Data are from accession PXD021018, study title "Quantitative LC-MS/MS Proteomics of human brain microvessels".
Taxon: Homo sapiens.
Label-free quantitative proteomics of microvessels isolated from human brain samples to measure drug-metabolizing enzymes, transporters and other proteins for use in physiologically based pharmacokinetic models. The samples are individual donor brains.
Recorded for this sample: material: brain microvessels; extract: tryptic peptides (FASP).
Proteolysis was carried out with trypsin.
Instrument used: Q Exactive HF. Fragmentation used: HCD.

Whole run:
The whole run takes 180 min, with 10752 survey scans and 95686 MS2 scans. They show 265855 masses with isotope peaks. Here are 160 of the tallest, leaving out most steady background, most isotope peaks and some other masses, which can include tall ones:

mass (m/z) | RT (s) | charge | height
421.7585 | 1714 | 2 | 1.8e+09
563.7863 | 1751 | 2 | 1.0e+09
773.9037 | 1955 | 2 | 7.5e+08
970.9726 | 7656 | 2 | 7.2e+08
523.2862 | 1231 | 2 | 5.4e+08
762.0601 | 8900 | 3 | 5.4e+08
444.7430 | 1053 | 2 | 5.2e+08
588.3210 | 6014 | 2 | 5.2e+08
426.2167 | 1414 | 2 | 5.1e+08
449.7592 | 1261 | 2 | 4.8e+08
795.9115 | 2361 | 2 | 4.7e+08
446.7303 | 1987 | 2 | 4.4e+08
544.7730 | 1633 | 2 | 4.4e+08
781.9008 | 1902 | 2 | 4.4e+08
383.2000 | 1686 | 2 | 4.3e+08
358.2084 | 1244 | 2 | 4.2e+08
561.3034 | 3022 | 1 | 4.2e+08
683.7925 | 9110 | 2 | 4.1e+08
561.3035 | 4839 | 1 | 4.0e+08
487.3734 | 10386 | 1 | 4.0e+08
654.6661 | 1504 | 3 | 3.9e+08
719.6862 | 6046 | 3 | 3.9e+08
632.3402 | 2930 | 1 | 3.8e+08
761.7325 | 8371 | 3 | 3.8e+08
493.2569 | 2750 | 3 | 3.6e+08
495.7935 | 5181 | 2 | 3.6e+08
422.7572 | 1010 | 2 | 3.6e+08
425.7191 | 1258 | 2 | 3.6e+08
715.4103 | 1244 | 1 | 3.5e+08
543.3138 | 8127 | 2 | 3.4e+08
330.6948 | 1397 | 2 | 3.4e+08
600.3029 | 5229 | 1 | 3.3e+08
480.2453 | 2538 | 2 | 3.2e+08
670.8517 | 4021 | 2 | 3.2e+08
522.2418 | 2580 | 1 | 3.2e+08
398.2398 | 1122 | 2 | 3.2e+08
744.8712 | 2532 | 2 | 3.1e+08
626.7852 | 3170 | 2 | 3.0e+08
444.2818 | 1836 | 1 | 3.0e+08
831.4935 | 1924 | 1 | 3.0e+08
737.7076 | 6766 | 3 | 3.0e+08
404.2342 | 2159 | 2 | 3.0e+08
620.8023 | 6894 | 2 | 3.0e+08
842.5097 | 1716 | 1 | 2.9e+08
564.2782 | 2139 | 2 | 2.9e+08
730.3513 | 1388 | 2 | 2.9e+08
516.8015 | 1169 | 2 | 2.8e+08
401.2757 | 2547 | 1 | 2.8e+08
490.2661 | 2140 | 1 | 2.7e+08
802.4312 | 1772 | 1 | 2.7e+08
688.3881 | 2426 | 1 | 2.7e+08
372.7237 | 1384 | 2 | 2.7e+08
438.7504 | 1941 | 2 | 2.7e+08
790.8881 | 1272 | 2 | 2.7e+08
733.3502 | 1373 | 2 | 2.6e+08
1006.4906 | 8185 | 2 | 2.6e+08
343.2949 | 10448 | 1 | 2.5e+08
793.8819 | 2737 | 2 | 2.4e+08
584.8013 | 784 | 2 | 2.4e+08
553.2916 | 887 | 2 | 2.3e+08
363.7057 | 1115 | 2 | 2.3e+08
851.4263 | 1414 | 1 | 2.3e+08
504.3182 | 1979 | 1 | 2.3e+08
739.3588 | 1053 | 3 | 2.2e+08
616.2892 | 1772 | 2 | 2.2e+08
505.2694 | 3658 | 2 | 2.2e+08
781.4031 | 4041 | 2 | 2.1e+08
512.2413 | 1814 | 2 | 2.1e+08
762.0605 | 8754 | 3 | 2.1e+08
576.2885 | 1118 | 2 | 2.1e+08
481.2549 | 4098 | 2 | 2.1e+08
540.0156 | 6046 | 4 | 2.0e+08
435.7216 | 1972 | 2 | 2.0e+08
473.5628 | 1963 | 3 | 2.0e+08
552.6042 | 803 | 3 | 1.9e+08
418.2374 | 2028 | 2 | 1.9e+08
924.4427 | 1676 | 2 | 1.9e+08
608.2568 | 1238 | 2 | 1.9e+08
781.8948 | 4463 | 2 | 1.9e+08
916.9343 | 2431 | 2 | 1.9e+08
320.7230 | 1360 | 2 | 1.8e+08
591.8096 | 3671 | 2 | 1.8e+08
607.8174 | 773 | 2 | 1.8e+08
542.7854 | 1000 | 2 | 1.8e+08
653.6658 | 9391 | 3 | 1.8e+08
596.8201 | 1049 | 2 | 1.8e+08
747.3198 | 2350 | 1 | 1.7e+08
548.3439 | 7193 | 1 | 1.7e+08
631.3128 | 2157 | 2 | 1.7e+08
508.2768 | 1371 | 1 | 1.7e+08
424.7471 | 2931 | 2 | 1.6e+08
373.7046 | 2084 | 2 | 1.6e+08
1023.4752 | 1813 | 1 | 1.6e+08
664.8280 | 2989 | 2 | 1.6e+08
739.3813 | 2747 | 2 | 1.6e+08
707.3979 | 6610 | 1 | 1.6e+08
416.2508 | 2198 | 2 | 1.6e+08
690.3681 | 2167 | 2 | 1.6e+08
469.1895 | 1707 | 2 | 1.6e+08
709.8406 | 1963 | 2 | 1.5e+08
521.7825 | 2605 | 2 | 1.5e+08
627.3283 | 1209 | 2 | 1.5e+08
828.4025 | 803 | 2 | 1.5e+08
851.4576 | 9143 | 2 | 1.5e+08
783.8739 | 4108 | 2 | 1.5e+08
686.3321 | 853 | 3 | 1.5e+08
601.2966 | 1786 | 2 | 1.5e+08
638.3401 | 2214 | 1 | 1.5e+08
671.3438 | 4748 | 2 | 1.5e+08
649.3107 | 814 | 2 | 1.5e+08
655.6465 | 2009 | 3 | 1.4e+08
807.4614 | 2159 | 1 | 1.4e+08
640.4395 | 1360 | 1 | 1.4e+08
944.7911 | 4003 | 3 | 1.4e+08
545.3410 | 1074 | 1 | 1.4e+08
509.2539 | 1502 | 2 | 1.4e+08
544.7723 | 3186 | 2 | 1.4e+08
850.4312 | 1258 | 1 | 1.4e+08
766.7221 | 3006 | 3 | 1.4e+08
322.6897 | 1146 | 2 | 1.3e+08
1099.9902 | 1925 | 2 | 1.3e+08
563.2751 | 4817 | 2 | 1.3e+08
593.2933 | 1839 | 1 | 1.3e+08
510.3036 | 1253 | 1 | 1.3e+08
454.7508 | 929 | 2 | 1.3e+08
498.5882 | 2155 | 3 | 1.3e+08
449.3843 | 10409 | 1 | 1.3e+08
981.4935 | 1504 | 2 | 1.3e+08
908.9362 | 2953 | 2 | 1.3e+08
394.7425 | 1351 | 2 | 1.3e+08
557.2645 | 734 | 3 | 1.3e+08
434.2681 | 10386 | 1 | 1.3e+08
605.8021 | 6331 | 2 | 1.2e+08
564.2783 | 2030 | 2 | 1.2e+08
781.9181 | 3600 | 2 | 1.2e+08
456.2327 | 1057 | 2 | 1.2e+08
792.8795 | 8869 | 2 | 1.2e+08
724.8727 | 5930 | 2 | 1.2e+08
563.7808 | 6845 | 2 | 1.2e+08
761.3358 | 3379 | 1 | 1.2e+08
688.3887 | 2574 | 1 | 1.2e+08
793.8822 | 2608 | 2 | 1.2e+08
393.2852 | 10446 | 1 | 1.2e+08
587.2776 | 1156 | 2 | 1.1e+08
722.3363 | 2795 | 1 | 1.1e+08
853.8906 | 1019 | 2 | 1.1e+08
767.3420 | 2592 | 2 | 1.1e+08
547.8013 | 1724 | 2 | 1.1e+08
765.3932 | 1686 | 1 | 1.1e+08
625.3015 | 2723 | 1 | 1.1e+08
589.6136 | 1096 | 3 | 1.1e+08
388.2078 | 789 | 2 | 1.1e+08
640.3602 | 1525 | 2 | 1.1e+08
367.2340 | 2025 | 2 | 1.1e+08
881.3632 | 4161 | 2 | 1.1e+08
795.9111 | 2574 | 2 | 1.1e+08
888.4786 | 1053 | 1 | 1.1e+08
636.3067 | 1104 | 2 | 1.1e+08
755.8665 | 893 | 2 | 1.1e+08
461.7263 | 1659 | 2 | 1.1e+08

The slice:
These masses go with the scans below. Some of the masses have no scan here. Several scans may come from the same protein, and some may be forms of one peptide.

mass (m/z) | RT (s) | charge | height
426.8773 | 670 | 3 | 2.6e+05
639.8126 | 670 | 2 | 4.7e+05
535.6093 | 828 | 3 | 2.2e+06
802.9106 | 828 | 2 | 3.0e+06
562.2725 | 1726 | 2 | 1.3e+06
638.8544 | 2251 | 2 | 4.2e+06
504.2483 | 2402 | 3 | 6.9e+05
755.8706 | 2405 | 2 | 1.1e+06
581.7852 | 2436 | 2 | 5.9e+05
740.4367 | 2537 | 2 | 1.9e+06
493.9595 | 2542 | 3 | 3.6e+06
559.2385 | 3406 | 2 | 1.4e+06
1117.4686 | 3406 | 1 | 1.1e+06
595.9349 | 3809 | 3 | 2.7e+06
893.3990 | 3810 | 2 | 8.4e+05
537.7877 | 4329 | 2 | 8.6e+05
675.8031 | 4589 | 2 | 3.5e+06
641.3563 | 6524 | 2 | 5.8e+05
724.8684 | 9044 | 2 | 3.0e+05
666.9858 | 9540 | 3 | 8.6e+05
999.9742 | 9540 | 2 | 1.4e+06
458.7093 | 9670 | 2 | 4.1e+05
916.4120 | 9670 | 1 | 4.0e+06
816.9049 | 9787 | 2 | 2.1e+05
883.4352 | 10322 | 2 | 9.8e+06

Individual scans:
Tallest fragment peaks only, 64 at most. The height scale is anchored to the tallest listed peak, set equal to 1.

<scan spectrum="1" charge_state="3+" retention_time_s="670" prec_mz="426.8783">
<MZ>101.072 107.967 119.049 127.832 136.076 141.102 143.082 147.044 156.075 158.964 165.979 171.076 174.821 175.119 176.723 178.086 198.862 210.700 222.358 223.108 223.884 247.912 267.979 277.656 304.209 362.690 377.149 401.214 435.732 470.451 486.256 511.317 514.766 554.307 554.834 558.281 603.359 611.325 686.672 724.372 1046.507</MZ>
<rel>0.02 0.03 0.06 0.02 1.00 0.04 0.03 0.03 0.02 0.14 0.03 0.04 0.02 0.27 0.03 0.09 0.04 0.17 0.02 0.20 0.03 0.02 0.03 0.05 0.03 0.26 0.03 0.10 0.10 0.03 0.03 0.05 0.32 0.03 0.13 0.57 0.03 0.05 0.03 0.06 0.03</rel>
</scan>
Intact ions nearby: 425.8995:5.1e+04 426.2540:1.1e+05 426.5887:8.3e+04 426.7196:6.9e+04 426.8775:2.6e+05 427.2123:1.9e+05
First choice: YSGTGQQRPER - very high, 99%
Protein: Collagen alpha-1(VI) chain (COL6A1, P12109)
Peak assignments:
136.076  immonium Y
558.281  y10^2
514.766  y9^2
175.119  y1
223.108  a2
401.214  y3
435.732  y7^2
486.256  y8^2
101.072  immonium Q

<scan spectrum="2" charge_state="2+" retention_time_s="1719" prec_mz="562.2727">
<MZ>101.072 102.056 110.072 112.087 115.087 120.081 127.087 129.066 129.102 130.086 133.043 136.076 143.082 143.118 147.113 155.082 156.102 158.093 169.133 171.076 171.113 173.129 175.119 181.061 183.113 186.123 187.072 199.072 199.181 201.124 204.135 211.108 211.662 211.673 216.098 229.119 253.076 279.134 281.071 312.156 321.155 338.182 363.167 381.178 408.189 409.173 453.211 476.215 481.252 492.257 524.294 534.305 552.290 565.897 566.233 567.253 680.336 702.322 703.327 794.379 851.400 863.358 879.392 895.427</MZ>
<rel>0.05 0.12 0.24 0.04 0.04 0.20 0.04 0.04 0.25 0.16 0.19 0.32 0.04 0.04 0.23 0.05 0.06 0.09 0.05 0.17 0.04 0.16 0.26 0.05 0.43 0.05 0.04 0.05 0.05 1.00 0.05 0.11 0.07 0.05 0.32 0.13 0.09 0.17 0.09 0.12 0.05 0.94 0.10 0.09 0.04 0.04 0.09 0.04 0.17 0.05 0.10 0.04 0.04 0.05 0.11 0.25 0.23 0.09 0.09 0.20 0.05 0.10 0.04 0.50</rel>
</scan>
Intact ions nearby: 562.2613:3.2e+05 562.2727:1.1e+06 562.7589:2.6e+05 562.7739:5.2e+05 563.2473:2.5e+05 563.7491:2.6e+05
First choice: EVTNLNDYR - very high, 99%
Protein: Acidic leucine-rich nuclear phosphoprotein 32 family member A (ANP32A, P39687) (or a close relative)
Peak assignments:
201.124  a2
338.182  y2
895.427  y7
136.076  immonium Y
216.098  int TN
175.119  y1
567.253  y4
680.336  y5
794.379  y6
229.119  b2
102.056  a1
312.156  b3-H2O
211.108  b2-H2O
453.211  y3
158.093  y1-NH3
321.155  y2-NH3
112.087  immonium R-NH3

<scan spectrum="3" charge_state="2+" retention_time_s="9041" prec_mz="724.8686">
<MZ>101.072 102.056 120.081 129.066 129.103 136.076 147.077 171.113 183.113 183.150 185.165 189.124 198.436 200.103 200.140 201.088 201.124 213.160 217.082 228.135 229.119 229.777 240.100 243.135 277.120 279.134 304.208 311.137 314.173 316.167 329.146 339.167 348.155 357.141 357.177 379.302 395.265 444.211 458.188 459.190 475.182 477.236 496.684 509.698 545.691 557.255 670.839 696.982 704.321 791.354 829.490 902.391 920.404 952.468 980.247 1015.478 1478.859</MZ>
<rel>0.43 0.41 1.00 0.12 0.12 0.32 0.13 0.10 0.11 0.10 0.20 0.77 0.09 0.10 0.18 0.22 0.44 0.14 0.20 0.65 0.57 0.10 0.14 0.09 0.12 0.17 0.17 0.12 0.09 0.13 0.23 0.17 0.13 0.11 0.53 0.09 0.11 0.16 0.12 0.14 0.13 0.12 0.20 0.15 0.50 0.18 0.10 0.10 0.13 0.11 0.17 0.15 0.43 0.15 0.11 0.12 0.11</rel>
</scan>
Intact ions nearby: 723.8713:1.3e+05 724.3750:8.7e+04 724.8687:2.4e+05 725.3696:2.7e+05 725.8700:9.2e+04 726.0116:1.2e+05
First choice: VEQAEFSELNLVA - very high, 99%
Protein: Synapsin-2 (SYN2, Q92777)
Peak assignments:
120.081  immonium F
189.124  y2
229.119  b2
357.177  b3
201.124  a2
920.404  b8
101.072  immonium Q
102.056  immonium E
329.146  int EQA
557.255  b5
339.167  b3-H2O
444.211  int SELN
902.391  b8-H2O
704.321  b6
348.155  int AEF
1015.478  b9-H2O
458.188  int EQAE
311.137  int EQA-H2O
477.236  int FSEL
791.354  b7
171.113  y2-H2O

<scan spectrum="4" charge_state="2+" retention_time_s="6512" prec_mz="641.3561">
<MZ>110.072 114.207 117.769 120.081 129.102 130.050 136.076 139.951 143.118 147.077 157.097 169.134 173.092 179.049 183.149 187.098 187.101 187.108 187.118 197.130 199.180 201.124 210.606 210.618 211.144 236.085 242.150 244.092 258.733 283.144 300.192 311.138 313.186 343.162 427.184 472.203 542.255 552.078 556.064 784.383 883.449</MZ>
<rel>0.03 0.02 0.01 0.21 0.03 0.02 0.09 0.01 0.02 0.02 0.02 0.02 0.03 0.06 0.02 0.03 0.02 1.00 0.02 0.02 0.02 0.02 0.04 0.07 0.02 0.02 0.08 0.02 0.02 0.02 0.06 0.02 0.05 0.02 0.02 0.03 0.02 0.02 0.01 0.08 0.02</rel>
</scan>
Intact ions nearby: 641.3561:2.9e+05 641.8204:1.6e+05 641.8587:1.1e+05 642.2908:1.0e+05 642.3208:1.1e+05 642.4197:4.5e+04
First choice: LQAVEGGEVVLPA - very high, 99%
Protein: Endothelial cell-selective adhesion molecule (ESAM, Q96AP7)
Peak assignments:
187.108  y2
242.150  b2
784.383  b8
300.192  y3
313.186  b3
343.162  int VEGG
183.149  int LP-CO
211.144  int LP
244.092  int EGG
883.449  b9

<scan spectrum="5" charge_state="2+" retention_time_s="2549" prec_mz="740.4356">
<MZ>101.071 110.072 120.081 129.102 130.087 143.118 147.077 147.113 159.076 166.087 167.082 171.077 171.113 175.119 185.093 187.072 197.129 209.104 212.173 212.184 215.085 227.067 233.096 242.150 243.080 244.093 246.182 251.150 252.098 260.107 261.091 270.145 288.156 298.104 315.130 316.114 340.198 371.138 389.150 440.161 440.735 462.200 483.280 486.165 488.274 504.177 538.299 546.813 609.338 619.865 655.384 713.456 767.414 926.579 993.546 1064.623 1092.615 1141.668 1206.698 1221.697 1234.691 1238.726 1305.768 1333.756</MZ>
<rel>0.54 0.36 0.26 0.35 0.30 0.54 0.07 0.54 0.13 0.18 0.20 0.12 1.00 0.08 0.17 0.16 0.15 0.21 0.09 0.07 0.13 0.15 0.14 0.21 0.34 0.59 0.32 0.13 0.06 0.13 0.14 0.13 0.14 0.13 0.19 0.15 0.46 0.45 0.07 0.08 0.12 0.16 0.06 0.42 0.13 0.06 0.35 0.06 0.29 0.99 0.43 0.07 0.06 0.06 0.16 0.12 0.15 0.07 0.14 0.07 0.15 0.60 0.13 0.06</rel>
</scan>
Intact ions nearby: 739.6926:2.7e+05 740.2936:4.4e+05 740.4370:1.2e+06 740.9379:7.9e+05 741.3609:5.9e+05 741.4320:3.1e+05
First choice: GLAPSQGRPGLSLVK - very high, 99%
Protein: Collagen alpha-1(VI) chain (COL6A1, P12109)
Peak assignments:
171.113  b2
619.865  y12^2
1238.726  y12
101.071  immonium Q
143.118  a2
147.113  y1
655.384  y13^2
129.102  y1-H2O
246.182  y2
130.087  y1-NH3
609.338  b13-NH3^2
242.150  b3
1234.691  b13
1206.698  a13
1305.768  a14
1141.668  y11
713.456  y7
1221.697  y12-NH3
1333.756  b14
767.414  b8
926.579  y9

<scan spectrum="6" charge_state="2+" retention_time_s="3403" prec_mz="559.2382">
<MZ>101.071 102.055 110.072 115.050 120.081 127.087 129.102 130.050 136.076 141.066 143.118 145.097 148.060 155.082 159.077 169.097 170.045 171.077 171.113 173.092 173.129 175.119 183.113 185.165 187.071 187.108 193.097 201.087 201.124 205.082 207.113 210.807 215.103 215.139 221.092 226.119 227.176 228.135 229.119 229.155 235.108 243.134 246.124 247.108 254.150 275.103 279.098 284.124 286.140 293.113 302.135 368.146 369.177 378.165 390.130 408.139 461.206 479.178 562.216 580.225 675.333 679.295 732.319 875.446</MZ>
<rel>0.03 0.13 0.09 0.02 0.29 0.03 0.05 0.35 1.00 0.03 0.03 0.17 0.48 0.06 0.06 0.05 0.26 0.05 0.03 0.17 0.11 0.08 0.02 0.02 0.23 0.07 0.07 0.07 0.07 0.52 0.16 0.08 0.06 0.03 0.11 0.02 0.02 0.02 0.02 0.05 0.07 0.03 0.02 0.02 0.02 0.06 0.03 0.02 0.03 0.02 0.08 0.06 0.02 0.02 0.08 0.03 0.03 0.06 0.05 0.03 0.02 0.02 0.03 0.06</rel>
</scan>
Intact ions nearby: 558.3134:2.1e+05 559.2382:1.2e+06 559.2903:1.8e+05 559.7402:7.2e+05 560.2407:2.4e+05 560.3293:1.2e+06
First choice: TAEYDVAYGE - very high, 99%
Protein: Collagen alpha-1(VI) chain (COL6A1, P12109)
Peak assignments:
136.076  immonium Y
205.082  y2
148.060  y1
130.050  y1-H2O
187.071  y2-H2O
145.097  a2
173.092  b2
207.113  int AY-CO
102.055  immonium E
221.092  int YG
302.135  b3
390.130  int EYD-H2O
193.097  int YG-CO
187.108  int DV-CO
235.108  int AY
201.087  int AE
215.103  int DV
275.103  int EY-H2O
368.146  y3
479.178  int AEYD
155.082  b2-H2O
562.216  b5-H2O
279.098  int YD
286.140  int DVA
408.139  int EYD
732.319  b7-H2O
580.225  b5
143.118  int VA-CO
171.113  int VA
378.165  int YDV
293.113  int EY
679.295  b6
284.124  b3-H2O

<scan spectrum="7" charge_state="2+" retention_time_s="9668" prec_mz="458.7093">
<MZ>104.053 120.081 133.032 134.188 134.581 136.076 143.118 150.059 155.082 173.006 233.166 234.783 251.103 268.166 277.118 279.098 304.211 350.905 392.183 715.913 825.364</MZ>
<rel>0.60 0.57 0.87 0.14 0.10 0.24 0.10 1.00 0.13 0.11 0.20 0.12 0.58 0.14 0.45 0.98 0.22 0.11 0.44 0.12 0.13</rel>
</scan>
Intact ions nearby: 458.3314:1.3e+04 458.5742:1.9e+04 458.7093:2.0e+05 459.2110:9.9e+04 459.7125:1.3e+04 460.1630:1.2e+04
First choice: DYIFEVM - high, 85%; something unlisted - very low, 15%
Protein: Synapsin-2 (SYN2, Q92777) (or a close relative)
Peak assignments:
150.059  y1
279.098  b2
104.053  immonium M
251.103  a2
120.081  immonium F
277.118  int FE
392.183  b3
136.076  immonium Y

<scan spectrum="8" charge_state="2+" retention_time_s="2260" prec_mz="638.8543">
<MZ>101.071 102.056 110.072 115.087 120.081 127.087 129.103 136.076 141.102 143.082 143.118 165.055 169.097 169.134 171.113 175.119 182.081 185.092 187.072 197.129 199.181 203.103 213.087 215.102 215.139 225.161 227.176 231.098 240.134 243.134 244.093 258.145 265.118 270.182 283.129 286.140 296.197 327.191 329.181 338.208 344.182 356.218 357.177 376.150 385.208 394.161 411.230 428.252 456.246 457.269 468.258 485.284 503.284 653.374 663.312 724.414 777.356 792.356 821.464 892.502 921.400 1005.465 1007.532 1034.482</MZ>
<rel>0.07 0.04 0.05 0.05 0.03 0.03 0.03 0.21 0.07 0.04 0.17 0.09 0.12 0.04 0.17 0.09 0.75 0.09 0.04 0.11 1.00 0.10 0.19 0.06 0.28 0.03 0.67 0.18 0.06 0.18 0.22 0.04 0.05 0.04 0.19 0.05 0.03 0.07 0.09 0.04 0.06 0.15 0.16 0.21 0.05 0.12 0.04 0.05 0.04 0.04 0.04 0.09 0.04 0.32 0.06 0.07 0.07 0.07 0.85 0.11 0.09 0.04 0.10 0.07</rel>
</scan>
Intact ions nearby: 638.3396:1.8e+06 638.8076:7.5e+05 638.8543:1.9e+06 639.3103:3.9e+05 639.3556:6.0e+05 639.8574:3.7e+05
First choice: GLVDAPAPAPAAAR - very high, 99%
Protein: Synapsin-2 (SYN2, Q92777)
Peak assignments:
821.464  y9
653.374  y7
143.118  a2
171.113  b2
892.502  y10
1007.532  y11
175.119  y1
485.284  y5
327.191  y7^2
724.414  y8
240.134  int APA
385.208  b4
428.252  a5
286.140  int VDA
270.182  b3
468.258  y5-NH3
456.246  b5

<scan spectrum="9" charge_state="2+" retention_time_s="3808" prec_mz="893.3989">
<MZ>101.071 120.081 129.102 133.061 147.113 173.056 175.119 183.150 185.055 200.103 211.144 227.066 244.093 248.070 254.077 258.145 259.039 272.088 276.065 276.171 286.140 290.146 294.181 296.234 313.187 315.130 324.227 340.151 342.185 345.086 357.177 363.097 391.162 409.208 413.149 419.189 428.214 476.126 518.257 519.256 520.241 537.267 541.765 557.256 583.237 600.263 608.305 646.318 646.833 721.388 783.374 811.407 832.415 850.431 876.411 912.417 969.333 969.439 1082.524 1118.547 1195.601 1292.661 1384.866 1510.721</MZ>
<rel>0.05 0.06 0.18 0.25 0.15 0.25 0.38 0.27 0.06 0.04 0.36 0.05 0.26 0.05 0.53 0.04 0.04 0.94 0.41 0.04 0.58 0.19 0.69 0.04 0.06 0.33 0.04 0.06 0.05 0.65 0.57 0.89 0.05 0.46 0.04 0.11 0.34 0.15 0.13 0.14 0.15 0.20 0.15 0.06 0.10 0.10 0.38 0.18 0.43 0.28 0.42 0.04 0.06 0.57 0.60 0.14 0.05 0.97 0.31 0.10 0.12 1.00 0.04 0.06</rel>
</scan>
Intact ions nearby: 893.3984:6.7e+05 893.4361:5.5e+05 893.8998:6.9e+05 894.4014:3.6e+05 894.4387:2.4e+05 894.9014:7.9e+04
First choice: DC[+57.0215]SMPLIGEHQVEDR - very high, 99%
Protein: Synapsin-2 (SYN2, Q92777)
Peak assignments:
1292.661  y11
969.439  y8
363.097  b3
345.086  b3-H2O
357.177  int QVE
646.833  y11^2
783.374  y6
276.065  b2
175.119  y1
211.144  int PL
1082.524  y9
183.150  int PL-CO
290.146  y2
646.318  y5
476.126  b4-H2O
541.765  y9^2
912.417  y7
518.257  y4
1195.601  y10
419.189  y3
1510.721  y13
248.070  a2
342.185  int MPL
101.071  immonium Q
324.227  int PLI

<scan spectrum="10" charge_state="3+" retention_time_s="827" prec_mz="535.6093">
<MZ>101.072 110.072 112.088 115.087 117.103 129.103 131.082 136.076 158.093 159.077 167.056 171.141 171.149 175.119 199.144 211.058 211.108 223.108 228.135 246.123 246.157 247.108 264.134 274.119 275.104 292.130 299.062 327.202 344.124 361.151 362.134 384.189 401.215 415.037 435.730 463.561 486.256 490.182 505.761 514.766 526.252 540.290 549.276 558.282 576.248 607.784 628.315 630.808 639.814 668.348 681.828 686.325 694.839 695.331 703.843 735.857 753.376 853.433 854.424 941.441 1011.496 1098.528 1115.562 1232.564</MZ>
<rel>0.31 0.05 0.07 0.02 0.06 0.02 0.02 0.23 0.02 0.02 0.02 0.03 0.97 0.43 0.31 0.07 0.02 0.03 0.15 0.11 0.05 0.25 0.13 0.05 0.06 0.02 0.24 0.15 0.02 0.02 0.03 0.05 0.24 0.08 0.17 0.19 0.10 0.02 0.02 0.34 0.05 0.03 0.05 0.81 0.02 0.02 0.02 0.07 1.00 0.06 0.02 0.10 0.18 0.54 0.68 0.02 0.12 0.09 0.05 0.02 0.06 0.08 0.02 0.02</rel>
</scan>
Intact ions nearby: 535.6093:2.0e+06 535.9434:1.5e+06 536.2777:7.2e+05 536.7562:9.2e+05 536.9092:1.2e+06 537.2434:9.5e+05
Against scan 1, this peptide measures about 326.19 Da heavier. Recurring here: that scan's y1, y3, y7^2, y8^2, y9^2 and y10^2.
First choice: VVQYSGTGQQRPER - very high, 99%
Protein: Collagen alpha-1(VI) chain (COL6A1, P12109)
Peak assignments:
639.814  y11^2
171.149  a2
558.282  y10^2
703.843  y12^2
695.331  y12-NH3^2
175.119  y1
514.766  y9^2
101.072  immonium Q
199.144  b2
401.215  y3
136.076  immonium Y
694.839  y12-H2O^2
435.730  y7^2
228.135  int VQ
327.202  b3
264.134  int QY-CO
753.376  y13^2
486.256  y8^2
853.433  y7-NH3
1098.528  y10-NH3
630.808  y11-H2O^2
112.088  immonium R-NH3
1011.496  y9-NH3
668.348  y5-NH3
384.189  y3-NH3
549.276  y10-H2O^2
540.290  y4-NH3
292.130  int QY
505.761  y9-H2O^2
158.093  y1-NH3
159.077  int GT
131.082  int GT-CO
1115.562  y10

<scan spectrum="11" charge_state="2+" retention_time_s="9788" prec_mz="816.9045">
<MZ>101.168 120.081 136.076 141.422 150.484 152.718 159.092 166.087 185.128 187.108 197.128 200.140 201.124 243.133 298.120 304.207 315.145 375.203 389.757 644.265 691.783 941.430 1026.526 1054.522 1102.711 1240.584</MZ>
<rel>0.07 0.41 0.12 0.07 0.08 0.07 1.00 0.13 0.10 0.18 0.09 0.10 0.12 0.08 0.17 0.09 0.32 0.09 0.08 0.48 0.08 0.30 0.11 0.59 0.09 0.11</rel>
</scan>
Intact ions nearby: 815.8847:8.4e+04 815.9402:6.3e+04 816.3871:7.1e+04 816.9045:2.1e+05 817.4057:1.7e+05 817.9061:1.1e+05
First choice: NREEDPSLLWQVF - high, 90%
Protein: Voltage-dependent calcium channel subunit alpha-2/delta-1 (CACNA2D1, P54289)
Peak assignments:
159.092  immonium W
1054.522  b9
644.265  b5
120.081  immonium F
315.145  int WQ
941.430  b8
166.087  y1
201.124  int SL
1240.584  b10
1026.526  a9
375.203  y3-H2O

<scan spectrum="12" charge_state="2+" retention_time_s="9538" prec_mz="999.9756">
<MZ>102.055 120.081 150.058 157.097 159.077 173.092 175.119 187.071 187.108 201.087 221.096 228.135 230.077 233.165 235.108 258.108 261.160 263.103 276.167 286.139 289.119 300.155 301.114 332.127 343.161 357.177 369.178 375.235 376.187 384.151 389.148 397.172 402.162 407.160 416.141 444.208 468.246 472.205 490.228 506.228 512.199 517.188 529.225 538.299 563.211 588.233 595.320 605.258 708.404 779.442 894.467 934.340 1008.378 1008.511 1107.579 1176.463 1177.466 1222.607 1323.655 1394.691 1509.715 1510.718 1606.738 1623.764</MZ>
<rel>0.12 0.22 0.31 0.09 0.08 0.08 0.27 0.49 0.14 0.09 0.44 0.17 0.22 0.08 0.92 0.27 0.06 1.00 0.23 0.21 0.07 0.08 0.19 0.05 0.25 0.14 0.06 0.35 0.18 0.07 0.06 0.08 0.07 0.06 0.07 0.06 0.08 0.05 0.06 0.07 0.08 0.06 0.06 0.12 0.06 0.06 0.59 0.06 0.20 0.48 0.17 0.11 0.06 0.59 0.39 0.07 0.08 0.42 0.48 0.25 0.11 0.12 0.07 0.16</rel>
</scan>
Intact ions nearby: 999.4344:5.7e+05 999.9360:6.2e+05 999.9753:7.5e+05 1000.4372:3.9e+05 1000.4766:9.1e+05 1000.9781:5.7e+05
First choice: DFINDATDVNDALGYVTR - very high, 99%
Protein: Collagen alpha-1(VI) chain (COL6A1, P12109)
Peak assignments:
263.103  b2
235.108  a2
595.320  y5
1008.511  y9
187.071  int DA
1323.655  y12
779.442  y7
1222.607  y11
1107.579  y10
375.235  y3
175.119  y1
343.161  int IND
1394.691  y13
276.167  y2
120.081  immonium F
230.077  int ND
708.404  y6
301.114  int NDA
376.187  b3
894.467  y8
228.135  int IN
1623.764  y15
357.177  int DALG
1510.718  y14 isotope
538.299  y4
1509.715  y14
233.165  int FI-CO
173.092  int AT
300.155  int DAL
159.077  int DA-CO
402.162  int NDAT
1606.738  y15-NH3
490.228  b4
261.160  int FI
605.258  b5
588.233  b5-NH3

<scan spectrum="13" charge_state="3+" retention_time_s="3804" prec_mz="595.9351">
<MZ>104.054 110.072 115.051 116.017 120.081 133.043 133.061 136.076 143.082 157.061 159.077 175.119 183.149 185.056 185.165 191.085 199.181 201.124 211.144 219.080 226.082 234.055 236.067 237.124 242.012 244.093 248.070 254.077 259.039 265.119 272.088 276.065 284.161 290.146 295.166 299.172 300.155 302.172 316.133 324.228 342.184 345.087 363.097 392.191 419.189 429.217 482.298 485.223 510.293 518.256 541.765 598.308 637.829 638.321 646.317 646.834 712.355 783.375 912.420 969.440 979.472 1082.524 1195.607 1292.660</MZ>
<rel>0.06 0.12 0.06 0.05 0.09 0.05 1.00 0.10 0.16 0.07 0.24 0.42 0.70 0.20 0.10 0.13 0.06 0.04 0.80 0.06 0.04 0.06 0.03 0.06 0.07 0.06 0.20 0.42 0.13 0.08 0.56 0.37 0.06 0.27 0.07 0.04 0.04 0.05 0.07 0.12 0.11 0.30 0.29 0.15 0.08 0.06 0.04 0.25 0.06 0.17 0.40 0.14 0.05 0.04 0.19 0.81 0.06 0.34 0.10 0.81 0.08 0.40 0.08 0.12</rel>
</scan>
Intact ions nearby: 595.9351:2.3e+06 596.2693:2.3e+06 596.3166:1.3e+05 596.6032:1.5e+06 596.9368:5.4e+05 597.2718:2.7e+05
The same neutral mass as scan 9, in a different charge state and at about the same time. Shared peaks include that scan's y6, y7, y8, y9, y9^2, y10, y11 and y11^2.
First choice: DC[+57.0215]SMPLIGEHQVEDR - very high, 99%
Protein: Synapsin-2 (SYN2, Q92777)
Peak assignments:
646.834  y11^2
969.440  y8
211.144  int PL
183.149  int PL-CO
175.119  y1
541.765  y9^2
1082.524  y9
276.065  b2
783.375  y6
345.087  b3-H2O
363.097  b3
290.146  y2
485.223  y8^2
248.070  a2
646.317  y5
518.256  y4
392.191  y6^2
598.308  y10^2
191.085  int SM-CO
110.072  immonium H
324.228  int PLI
1292.660  y11
342.184  int MPL
912.420  y7
419.189  y3
1195.607  y10
316.133  int SMP
219.080  int SM
104.054  immonium M
429.217  int SMPL
712.355  y12^2
510.293  int PLIGE
133.043  immonium C(cam)
637.829  y11-H2O^2
300.155  int IGE
638.321  y11-NH3^2

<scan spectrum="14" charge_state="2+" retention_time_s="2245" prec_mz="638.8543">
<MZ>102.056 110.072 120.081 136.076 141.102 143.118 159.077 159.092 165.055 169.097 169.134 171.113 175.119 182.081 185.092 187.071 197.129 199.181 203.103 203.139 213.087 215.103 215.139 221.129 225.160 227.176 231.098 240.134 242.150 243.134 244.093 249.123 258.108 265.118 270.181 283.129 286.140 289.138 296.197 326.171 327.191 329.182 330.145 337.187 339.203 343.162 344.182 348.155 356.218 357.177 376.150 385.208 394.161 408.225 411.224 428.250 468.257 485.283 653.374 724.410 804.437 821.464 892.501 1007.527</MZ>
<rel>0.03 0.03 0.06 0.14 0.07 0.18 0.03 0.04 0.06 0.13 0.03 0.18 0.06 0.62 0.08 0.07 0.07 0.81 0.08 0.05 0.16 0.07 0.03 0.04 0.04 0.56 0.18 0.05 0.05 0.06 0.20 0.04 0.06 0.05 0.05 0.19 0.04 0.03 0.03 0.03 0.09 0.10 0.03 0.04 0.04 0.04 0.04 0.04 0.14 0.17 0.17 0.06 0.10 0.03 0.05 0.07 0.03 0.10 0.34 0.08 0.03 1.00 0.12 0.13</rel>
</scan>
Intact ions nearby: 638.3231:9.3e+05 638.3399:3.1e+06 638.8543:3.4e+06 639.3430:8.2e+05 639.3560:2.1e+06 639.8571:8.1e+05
Same precursor as scan 8 and at about the same time. Recurring here: that scan's y1, y5, y7, y7^2, y8, y9, y10 and y11.
First choice: GLVDAPAPAPAAAR - very high, 99%
Protein: Synapsin-2 (SYN2, Q92777)
Peak assignments:
821.464  y9
653.374  y7
143.118  a2
171.113  b2
1007.527  y11
892.501  y10
485.283  y5
327.191  y7^2
724.410  y8
385.208  b4
175.119  y1
270.181  b3
240.134  int APA
337.187  int APAP
286.140  int VDA
468.257  y5-NH3
408.225  int PAPAA
804.437  y9-NH3

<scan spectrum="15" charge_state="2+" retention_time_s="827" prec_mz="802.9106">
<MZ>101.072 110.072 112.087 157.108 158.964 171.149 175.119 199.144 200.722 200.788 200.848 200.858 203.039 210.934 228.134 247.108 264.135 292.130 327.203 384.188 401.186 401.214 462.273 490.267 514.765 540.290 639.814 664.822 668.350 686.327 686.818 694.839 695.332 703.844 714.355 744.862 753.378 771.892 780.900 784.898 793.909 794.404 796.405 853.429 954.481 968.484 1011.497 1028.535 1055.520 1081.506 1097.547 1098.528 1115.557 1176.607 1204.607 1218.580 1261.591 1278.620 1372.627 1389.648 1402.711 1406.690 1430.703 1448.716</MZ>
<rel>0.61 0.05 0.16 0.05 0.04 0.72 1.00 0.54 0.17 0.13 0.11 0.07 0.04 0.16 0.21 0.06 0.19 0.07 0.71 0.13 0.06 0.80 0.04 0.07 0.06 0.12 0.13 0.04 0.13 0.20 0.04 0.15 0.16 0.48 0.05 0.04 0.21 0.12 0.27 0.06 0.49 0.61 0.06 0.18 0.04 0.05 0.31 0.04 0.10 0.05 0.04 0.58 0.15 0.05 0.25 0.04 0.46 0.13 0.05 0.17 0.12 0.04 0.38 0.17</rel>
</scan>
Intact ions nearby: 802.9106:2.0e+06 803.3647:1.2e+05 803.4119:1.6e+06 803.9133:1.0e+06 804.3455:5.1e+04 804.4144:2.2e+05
The same neutral mass as scan 10, at another charge and at about the same time. The peaks in common include scan 10's b3, y1, y3, y9^2, y10, y11^2, y12^2 and y13^2.
First choice: VVQYSGTGQQRPER - very high, 99%
Protein: Collagen alpha-1(VI) chain (COL6A1, P12109)
Peak assignments:
175.119  y1
401.214  y3
171.149  a2
327.203  b3
101.072  immonium Q
794.404  prec-NH3^2
1098.528  y10-NH3
199.144  b2
793.909  prec-H2O^2
703.844  y12^2
1261.591  y11-NH3
1430.703  b13
1011.497  y9-NH3
1204.607  b11
753.378  y13^2
228.134  int VQ
264.135  int QY-CO
853.429  y7-NH3
1389.648  y12-NH3
695.332  y12-NH3^2
112.087  immonium R-NH3
1115.557  y10
694.839  y12-H2O^2
384.188  y3-NH3
1278.620  y11
639.814  y11^2
668.350  y5-NH3
540.290  y4-NH3
1402.711  a13
292.130  int QY
490.267  b4
514.765  y9^2
796.405  y6-NH3
157.108  y1-H2O
1176.607  a11
462.273  a4
954.481  y8-NH3
1097.547  y10-H2O
1406.690  y12
744.862  y13-NH3^2

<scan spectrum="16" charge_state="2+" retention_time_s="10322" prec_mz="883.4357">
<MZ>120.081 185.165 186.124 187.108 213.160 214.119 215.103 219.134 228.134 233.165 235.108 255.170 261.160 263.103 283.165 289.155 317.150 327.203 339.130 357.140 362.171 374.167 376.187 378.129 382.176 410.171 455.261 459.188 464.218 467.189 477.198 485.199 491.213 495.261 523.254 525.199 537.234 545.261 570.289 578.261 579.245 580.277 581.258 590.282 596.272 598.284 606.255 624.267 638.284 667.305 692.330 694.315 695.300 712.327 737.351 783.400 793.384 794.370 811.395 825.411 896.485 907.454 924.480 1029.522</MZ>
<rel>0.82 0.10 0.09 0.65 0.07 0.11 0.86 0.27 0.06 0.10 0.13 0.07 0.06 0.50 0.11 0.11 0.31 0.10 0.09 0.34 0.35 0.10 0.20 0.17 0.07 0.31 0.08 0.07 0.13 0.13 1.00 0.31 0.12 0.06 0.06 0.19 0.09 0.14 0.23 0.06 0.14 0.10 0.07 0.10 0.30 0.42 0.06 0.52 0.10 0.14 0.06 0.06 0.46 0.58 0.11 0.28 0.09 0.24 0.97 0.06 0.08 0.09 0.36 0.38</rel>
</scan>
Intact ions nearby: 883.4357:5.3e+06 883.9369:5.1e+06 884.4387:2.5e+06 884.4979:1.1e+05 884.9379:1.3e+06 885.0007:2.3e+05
First choice: DVFDFIPGSDQLNVIS - high, 85%; something unlisted - very low, 15%
Protein: Collagen alpha-1(VI) chain (COL6A1, P12109)
Peak assignments:
477.198  b4
215.103  b2
120.081  immonium F
187.108  a2
624.267  b5
598.284  int PGSDQL
1029.522  y10
362.171  b3
357.140  int PGSD
410.171  int FDF
485.199  int PGSDQ
596.272  a5
219.134  y2
376.187  int DFI
737.351  b6
327.203  int LNV
455.261  int QLNV
459.188  b4-H2O
606.255  b5-H2O
523.254  int FDFI

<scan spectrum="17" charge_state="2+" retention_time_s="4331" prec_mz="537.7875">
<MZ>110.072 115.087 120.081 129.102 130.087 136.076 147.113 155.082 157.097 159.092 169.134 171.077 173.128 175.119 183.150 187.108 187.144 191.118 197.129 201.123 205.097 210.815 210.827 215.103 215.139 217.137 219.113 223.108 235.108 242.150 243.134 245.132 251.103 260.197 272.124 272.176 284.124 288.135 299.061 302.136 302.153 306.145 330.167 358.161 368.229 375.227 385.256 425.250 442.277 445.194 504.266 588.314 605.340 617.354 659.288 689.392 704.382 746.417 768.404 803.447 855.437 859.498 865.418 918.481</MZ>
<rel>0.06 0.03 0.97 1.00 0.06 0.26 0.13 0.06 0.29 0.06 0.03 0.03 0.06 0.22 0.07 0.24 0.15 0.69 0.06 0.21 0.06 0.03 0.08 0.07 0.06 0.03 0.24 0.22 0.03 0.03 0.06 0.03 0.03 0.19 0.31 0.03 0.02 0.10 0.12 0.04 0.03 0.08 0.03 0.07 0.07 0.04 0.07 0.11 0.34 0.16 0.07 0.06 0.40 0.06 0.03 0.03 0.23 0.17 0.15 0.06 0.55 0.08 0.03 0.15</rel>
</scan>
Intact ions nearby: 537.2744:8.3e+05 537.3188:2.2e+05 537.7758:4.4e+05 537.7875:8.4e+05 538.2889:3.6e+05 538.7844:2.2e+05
First choice: GVDVSLEDIK - very high, 99%
Protein: Voltage-dependent calcium channel subunit alpha-2/delta-1 (CACNA2D1, P54289)
Peak assignments:
129.102  a2
272.124  b3
157.097  b2
704.382  y6
260.197  y2
445.194  int SLED
918.481  y8
147.113  y1
358.161  int LED
504.266  y4
803.447  y7
617.354  y5
130.087  y1-NH3
302.136  int DVS
375.227  y3
330.167  int SLE
284.124  int DVS-H2O

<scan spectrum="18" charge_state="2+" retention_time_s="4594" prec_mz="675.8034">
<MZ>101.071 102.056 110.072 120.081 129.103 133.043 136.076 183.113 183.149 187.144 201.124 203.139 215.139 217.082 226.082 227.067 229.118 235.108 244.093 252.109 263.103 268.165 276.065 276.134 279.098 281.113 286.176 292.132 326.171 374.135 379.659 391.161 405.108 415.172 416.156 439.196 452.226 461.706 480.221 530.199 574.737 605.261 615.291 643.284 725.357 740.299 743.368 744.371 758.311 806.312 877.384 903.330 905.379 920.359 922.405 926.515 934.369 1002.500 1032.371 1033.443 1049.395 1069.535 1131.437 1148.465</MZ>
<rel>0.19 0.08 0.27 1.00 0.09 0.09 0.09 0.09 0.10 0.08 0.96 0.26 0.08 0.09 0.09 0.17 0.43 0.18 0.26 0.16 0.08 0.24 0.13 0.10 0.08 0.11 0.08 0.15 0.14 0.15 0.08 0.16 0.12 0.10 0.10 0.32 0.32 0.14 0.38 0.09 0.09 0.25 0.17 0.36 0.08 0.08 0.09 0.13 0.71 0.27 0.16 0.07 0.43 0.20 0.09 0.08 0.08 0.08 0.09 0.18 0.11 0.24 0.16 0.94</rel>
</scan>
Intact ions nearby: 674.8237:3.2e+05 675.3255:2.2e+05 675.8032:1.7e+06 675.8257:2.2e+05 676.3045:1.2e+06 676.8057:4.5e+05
First choice: VENHYDFQDIA - very high, 99%
Protein: Synapsin-2 (SYN2, Q92777)
Peak assignments:
120.081  immonium F
201.124  a2
1148.465  b9
758.311  b6
905.379  b7
229.118  b2
480.221  b4
643.284  b5
452.226  a4
110.072  immonium H
203.139  y2
244.093  int EN
101.071  immonium Q
235.108  int DF-CO
1033.443  b8
615.291  a5
877.384  a7
391.161  int DFQ
252.109  int NH
1131.437  b9-NH3
416.156  int HYD
415.172  int NHY
276.134  int FQ
574.737  b9^2
530.199  int NHYD
226.082  int EN-H2O
136.076  immonium Y
263.103  int DF
279.098  int YD
740.299  b6-H2O
379.659  b6^2
102.056  immonium E

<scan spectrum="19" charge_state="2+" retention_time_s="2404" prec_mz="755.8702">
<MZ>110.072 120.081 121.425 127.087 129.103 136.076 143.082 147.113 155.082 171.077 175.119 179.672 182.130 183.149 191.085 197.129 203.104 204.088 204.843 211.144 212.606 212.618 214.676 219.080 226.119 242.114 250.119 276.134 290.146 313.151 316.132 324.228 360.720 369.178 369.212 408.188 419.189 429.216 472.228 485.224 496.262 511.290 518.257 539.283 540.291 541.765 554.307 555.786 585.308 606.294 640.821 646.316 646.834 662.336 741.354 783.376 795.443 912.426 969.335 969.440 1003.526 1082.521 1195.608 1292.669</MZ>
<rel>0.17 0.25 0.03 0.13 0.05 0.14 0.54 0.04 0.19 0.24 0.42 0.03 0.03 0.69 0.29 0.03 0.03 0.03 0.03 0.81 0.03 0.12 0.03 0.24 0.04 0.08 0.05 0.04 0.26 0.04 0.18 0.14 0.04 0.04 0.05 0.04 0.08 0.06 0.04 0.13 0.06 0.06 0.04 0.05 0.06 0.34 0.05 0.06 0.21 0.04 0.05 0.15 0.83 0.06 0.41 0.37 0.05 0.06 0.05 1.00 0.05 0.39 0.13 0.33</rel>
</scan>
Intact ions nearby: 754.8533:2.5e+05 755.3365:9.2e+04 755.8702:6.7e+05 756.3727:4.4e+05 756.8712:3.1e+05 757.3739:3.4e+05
Against scan 9, this peptide measures about 275.06 Da lighter. The peaks in common include scan 9's y6, y7, y8, y9, y9^2, y10, y11 and y11^2.
First choice: SMPLIGEHQVEDR - very high, 99%
Protein: Synapsin-2 (SYN2, Q92777)
Peak assignments:
969.440  y8
646.834  y11^2
211.144  int PL
183.149  int PL-CO
175.119  y1
1082.521  y9
783.376  y6
541.765  y9^2
1292.669  y11
191.085  a2
290.146  y2
219.080  b2
316.132  b3
110.072  immonium H
646.316  y5
324.228  int PLI
485.224  y8^2
1195.608  y10
419.189  y3
429.216  b4
912.426  y7
518.257  y4

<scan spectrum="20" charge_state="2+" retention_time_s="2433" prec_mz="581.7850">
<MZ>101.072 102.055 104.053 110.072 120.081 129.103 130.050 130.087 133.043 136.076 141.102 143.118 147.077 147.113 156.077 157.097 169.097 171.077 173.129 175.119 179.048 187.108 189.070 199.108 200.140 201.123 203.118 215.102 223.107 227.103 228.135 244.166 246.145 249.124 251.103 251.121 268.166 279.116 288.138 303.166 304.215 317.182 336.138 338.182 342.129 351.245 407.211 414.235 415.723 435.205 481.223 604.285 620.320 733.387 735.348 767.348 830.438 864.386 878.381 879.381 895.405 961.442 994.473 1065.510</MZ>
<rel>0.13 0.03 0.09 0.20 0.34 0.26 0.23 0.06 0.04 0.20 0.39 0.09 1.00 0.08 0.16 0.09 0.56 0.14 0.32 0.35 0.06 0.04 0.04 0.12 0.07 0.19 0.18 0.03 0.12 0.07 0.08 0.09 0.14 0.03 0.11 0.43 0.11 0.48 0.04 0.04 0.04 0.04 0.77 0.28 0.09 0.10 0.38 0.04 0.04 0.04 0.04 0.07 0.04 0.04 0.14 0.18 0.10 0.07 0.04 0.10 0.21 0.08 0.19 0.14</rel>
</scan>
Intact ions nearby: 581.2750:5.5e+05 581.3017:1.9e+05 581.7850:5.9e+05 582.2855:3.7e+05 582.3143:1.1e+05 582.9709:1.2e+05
First choice: PAVQYQWDR - very high, 99%
Protein: Endothelial cell-selective adhesion molecule (ESAM, Q96AP7)
Peak assignments:
169.097  b2
141.102  a2
175.119  y1
895.405  y6
136.076  immonium Y
994.473  y7
767.348  y5
1065.510  y8
101.072  immonium Q
268.166  b3
604.285  y4
878.381  y6-NH3

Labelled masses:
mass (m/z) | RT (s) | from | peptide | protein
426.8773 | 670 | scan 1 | YSGTGQQRPER | COL6A1
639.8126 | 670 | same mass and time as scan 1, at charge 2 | YSGTGQQRPER | COL6A1
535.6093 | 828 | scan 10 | VVQYSGTGQQRPER | COL6A1
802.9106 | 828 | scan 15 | VVQYSGTGQQRPER | COL6A1
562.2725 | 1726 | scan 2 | EVTNLNDYR | ANP32A (or a close relative)
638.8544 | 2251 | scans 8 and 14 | GLVDAPAPAPAAAR | SYN2
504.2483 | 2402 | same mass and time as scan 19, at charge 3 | SMPLIGEHQVEDR | SYN2
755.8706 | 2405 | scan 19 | SMPLIGEHQVEDR | SYN2
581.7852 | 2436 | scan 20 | PAVQYQWDR | ESAM
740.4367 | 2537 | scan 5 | GLAPSQGRPGLSLVK | COL6A1
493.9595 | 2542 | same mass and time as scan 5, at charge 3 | GLAPSQGRPGLSLVK | COL6A1
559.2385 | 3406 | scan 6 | TAEYDVAYGE | COL6A1
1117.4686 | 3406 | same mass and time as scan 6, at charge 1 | TAEYDVAYGE | COL6A1
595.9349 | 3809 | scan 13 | DC[+57.0215]SMPLIGEHQVEDR | SYN2
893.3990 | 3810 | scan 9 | DC[+57.0215]SMPLIGEHQVEDR | SYN2
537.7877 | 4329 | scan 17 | GVDVSLEDIK | CACNA2D1
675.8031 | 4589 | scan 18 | VENHYDFQDIA | SYN2
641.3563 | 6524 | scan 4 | LQAVEGGEVVLPA | ESAM
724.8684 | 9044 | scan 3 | VEQAEFSELNLVA | SYN2
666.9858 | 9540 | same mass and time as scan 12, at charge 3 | DFINDATDVNDALGYVTR | COL6A1
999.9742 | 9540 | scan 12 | DFINDATDVNDALGYVTR | COL6A1
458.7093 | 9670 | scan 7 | DYIFEVM | SYN2 (or a close relative)
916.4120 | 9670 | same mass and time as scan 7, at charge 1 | DYIFEVM | SYN2 (or a close relative)
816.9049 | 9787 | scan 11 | NREEDPSLLWQVF | CACNA2D1
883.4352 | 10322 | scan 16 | DVFDFIPGSDQLNVIS | COL6A1

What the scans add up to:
- Scans 1, 5, 6, 10, 12, 15 and 16: 6 peptides of Collagen alpha-1(VI) chain (COL6A1, P12109). These scans cover residues 758-773, 776-790, 875-888, 908-925 and 991-1000 of its 1028 residues.
- Scans 3, 7, 8, 9, 13, 14, 18 and 19: 6 peptides of Synapsin-2 (SYN2, Q92777). These scans cover residues 98-111, 143-155, 282-292 and 382-403 of its 582 residues. 1 of the peptides could also come from a close relative.
- Scans 4 and 20: 2 peptides of Endothelial cell-selective adhesion molecule (ESAM, Q96AP7). These scans cover residues 40-52 and 181-189 of its 390 residues.
- Scans 11 and 17: 2 peptides of Voltage-dependent calcium channel subunit alpha-2/delta-1 (CACNA2D1, P54289). These scans cover residues 196-208 and 489-498 of its 1103 residues.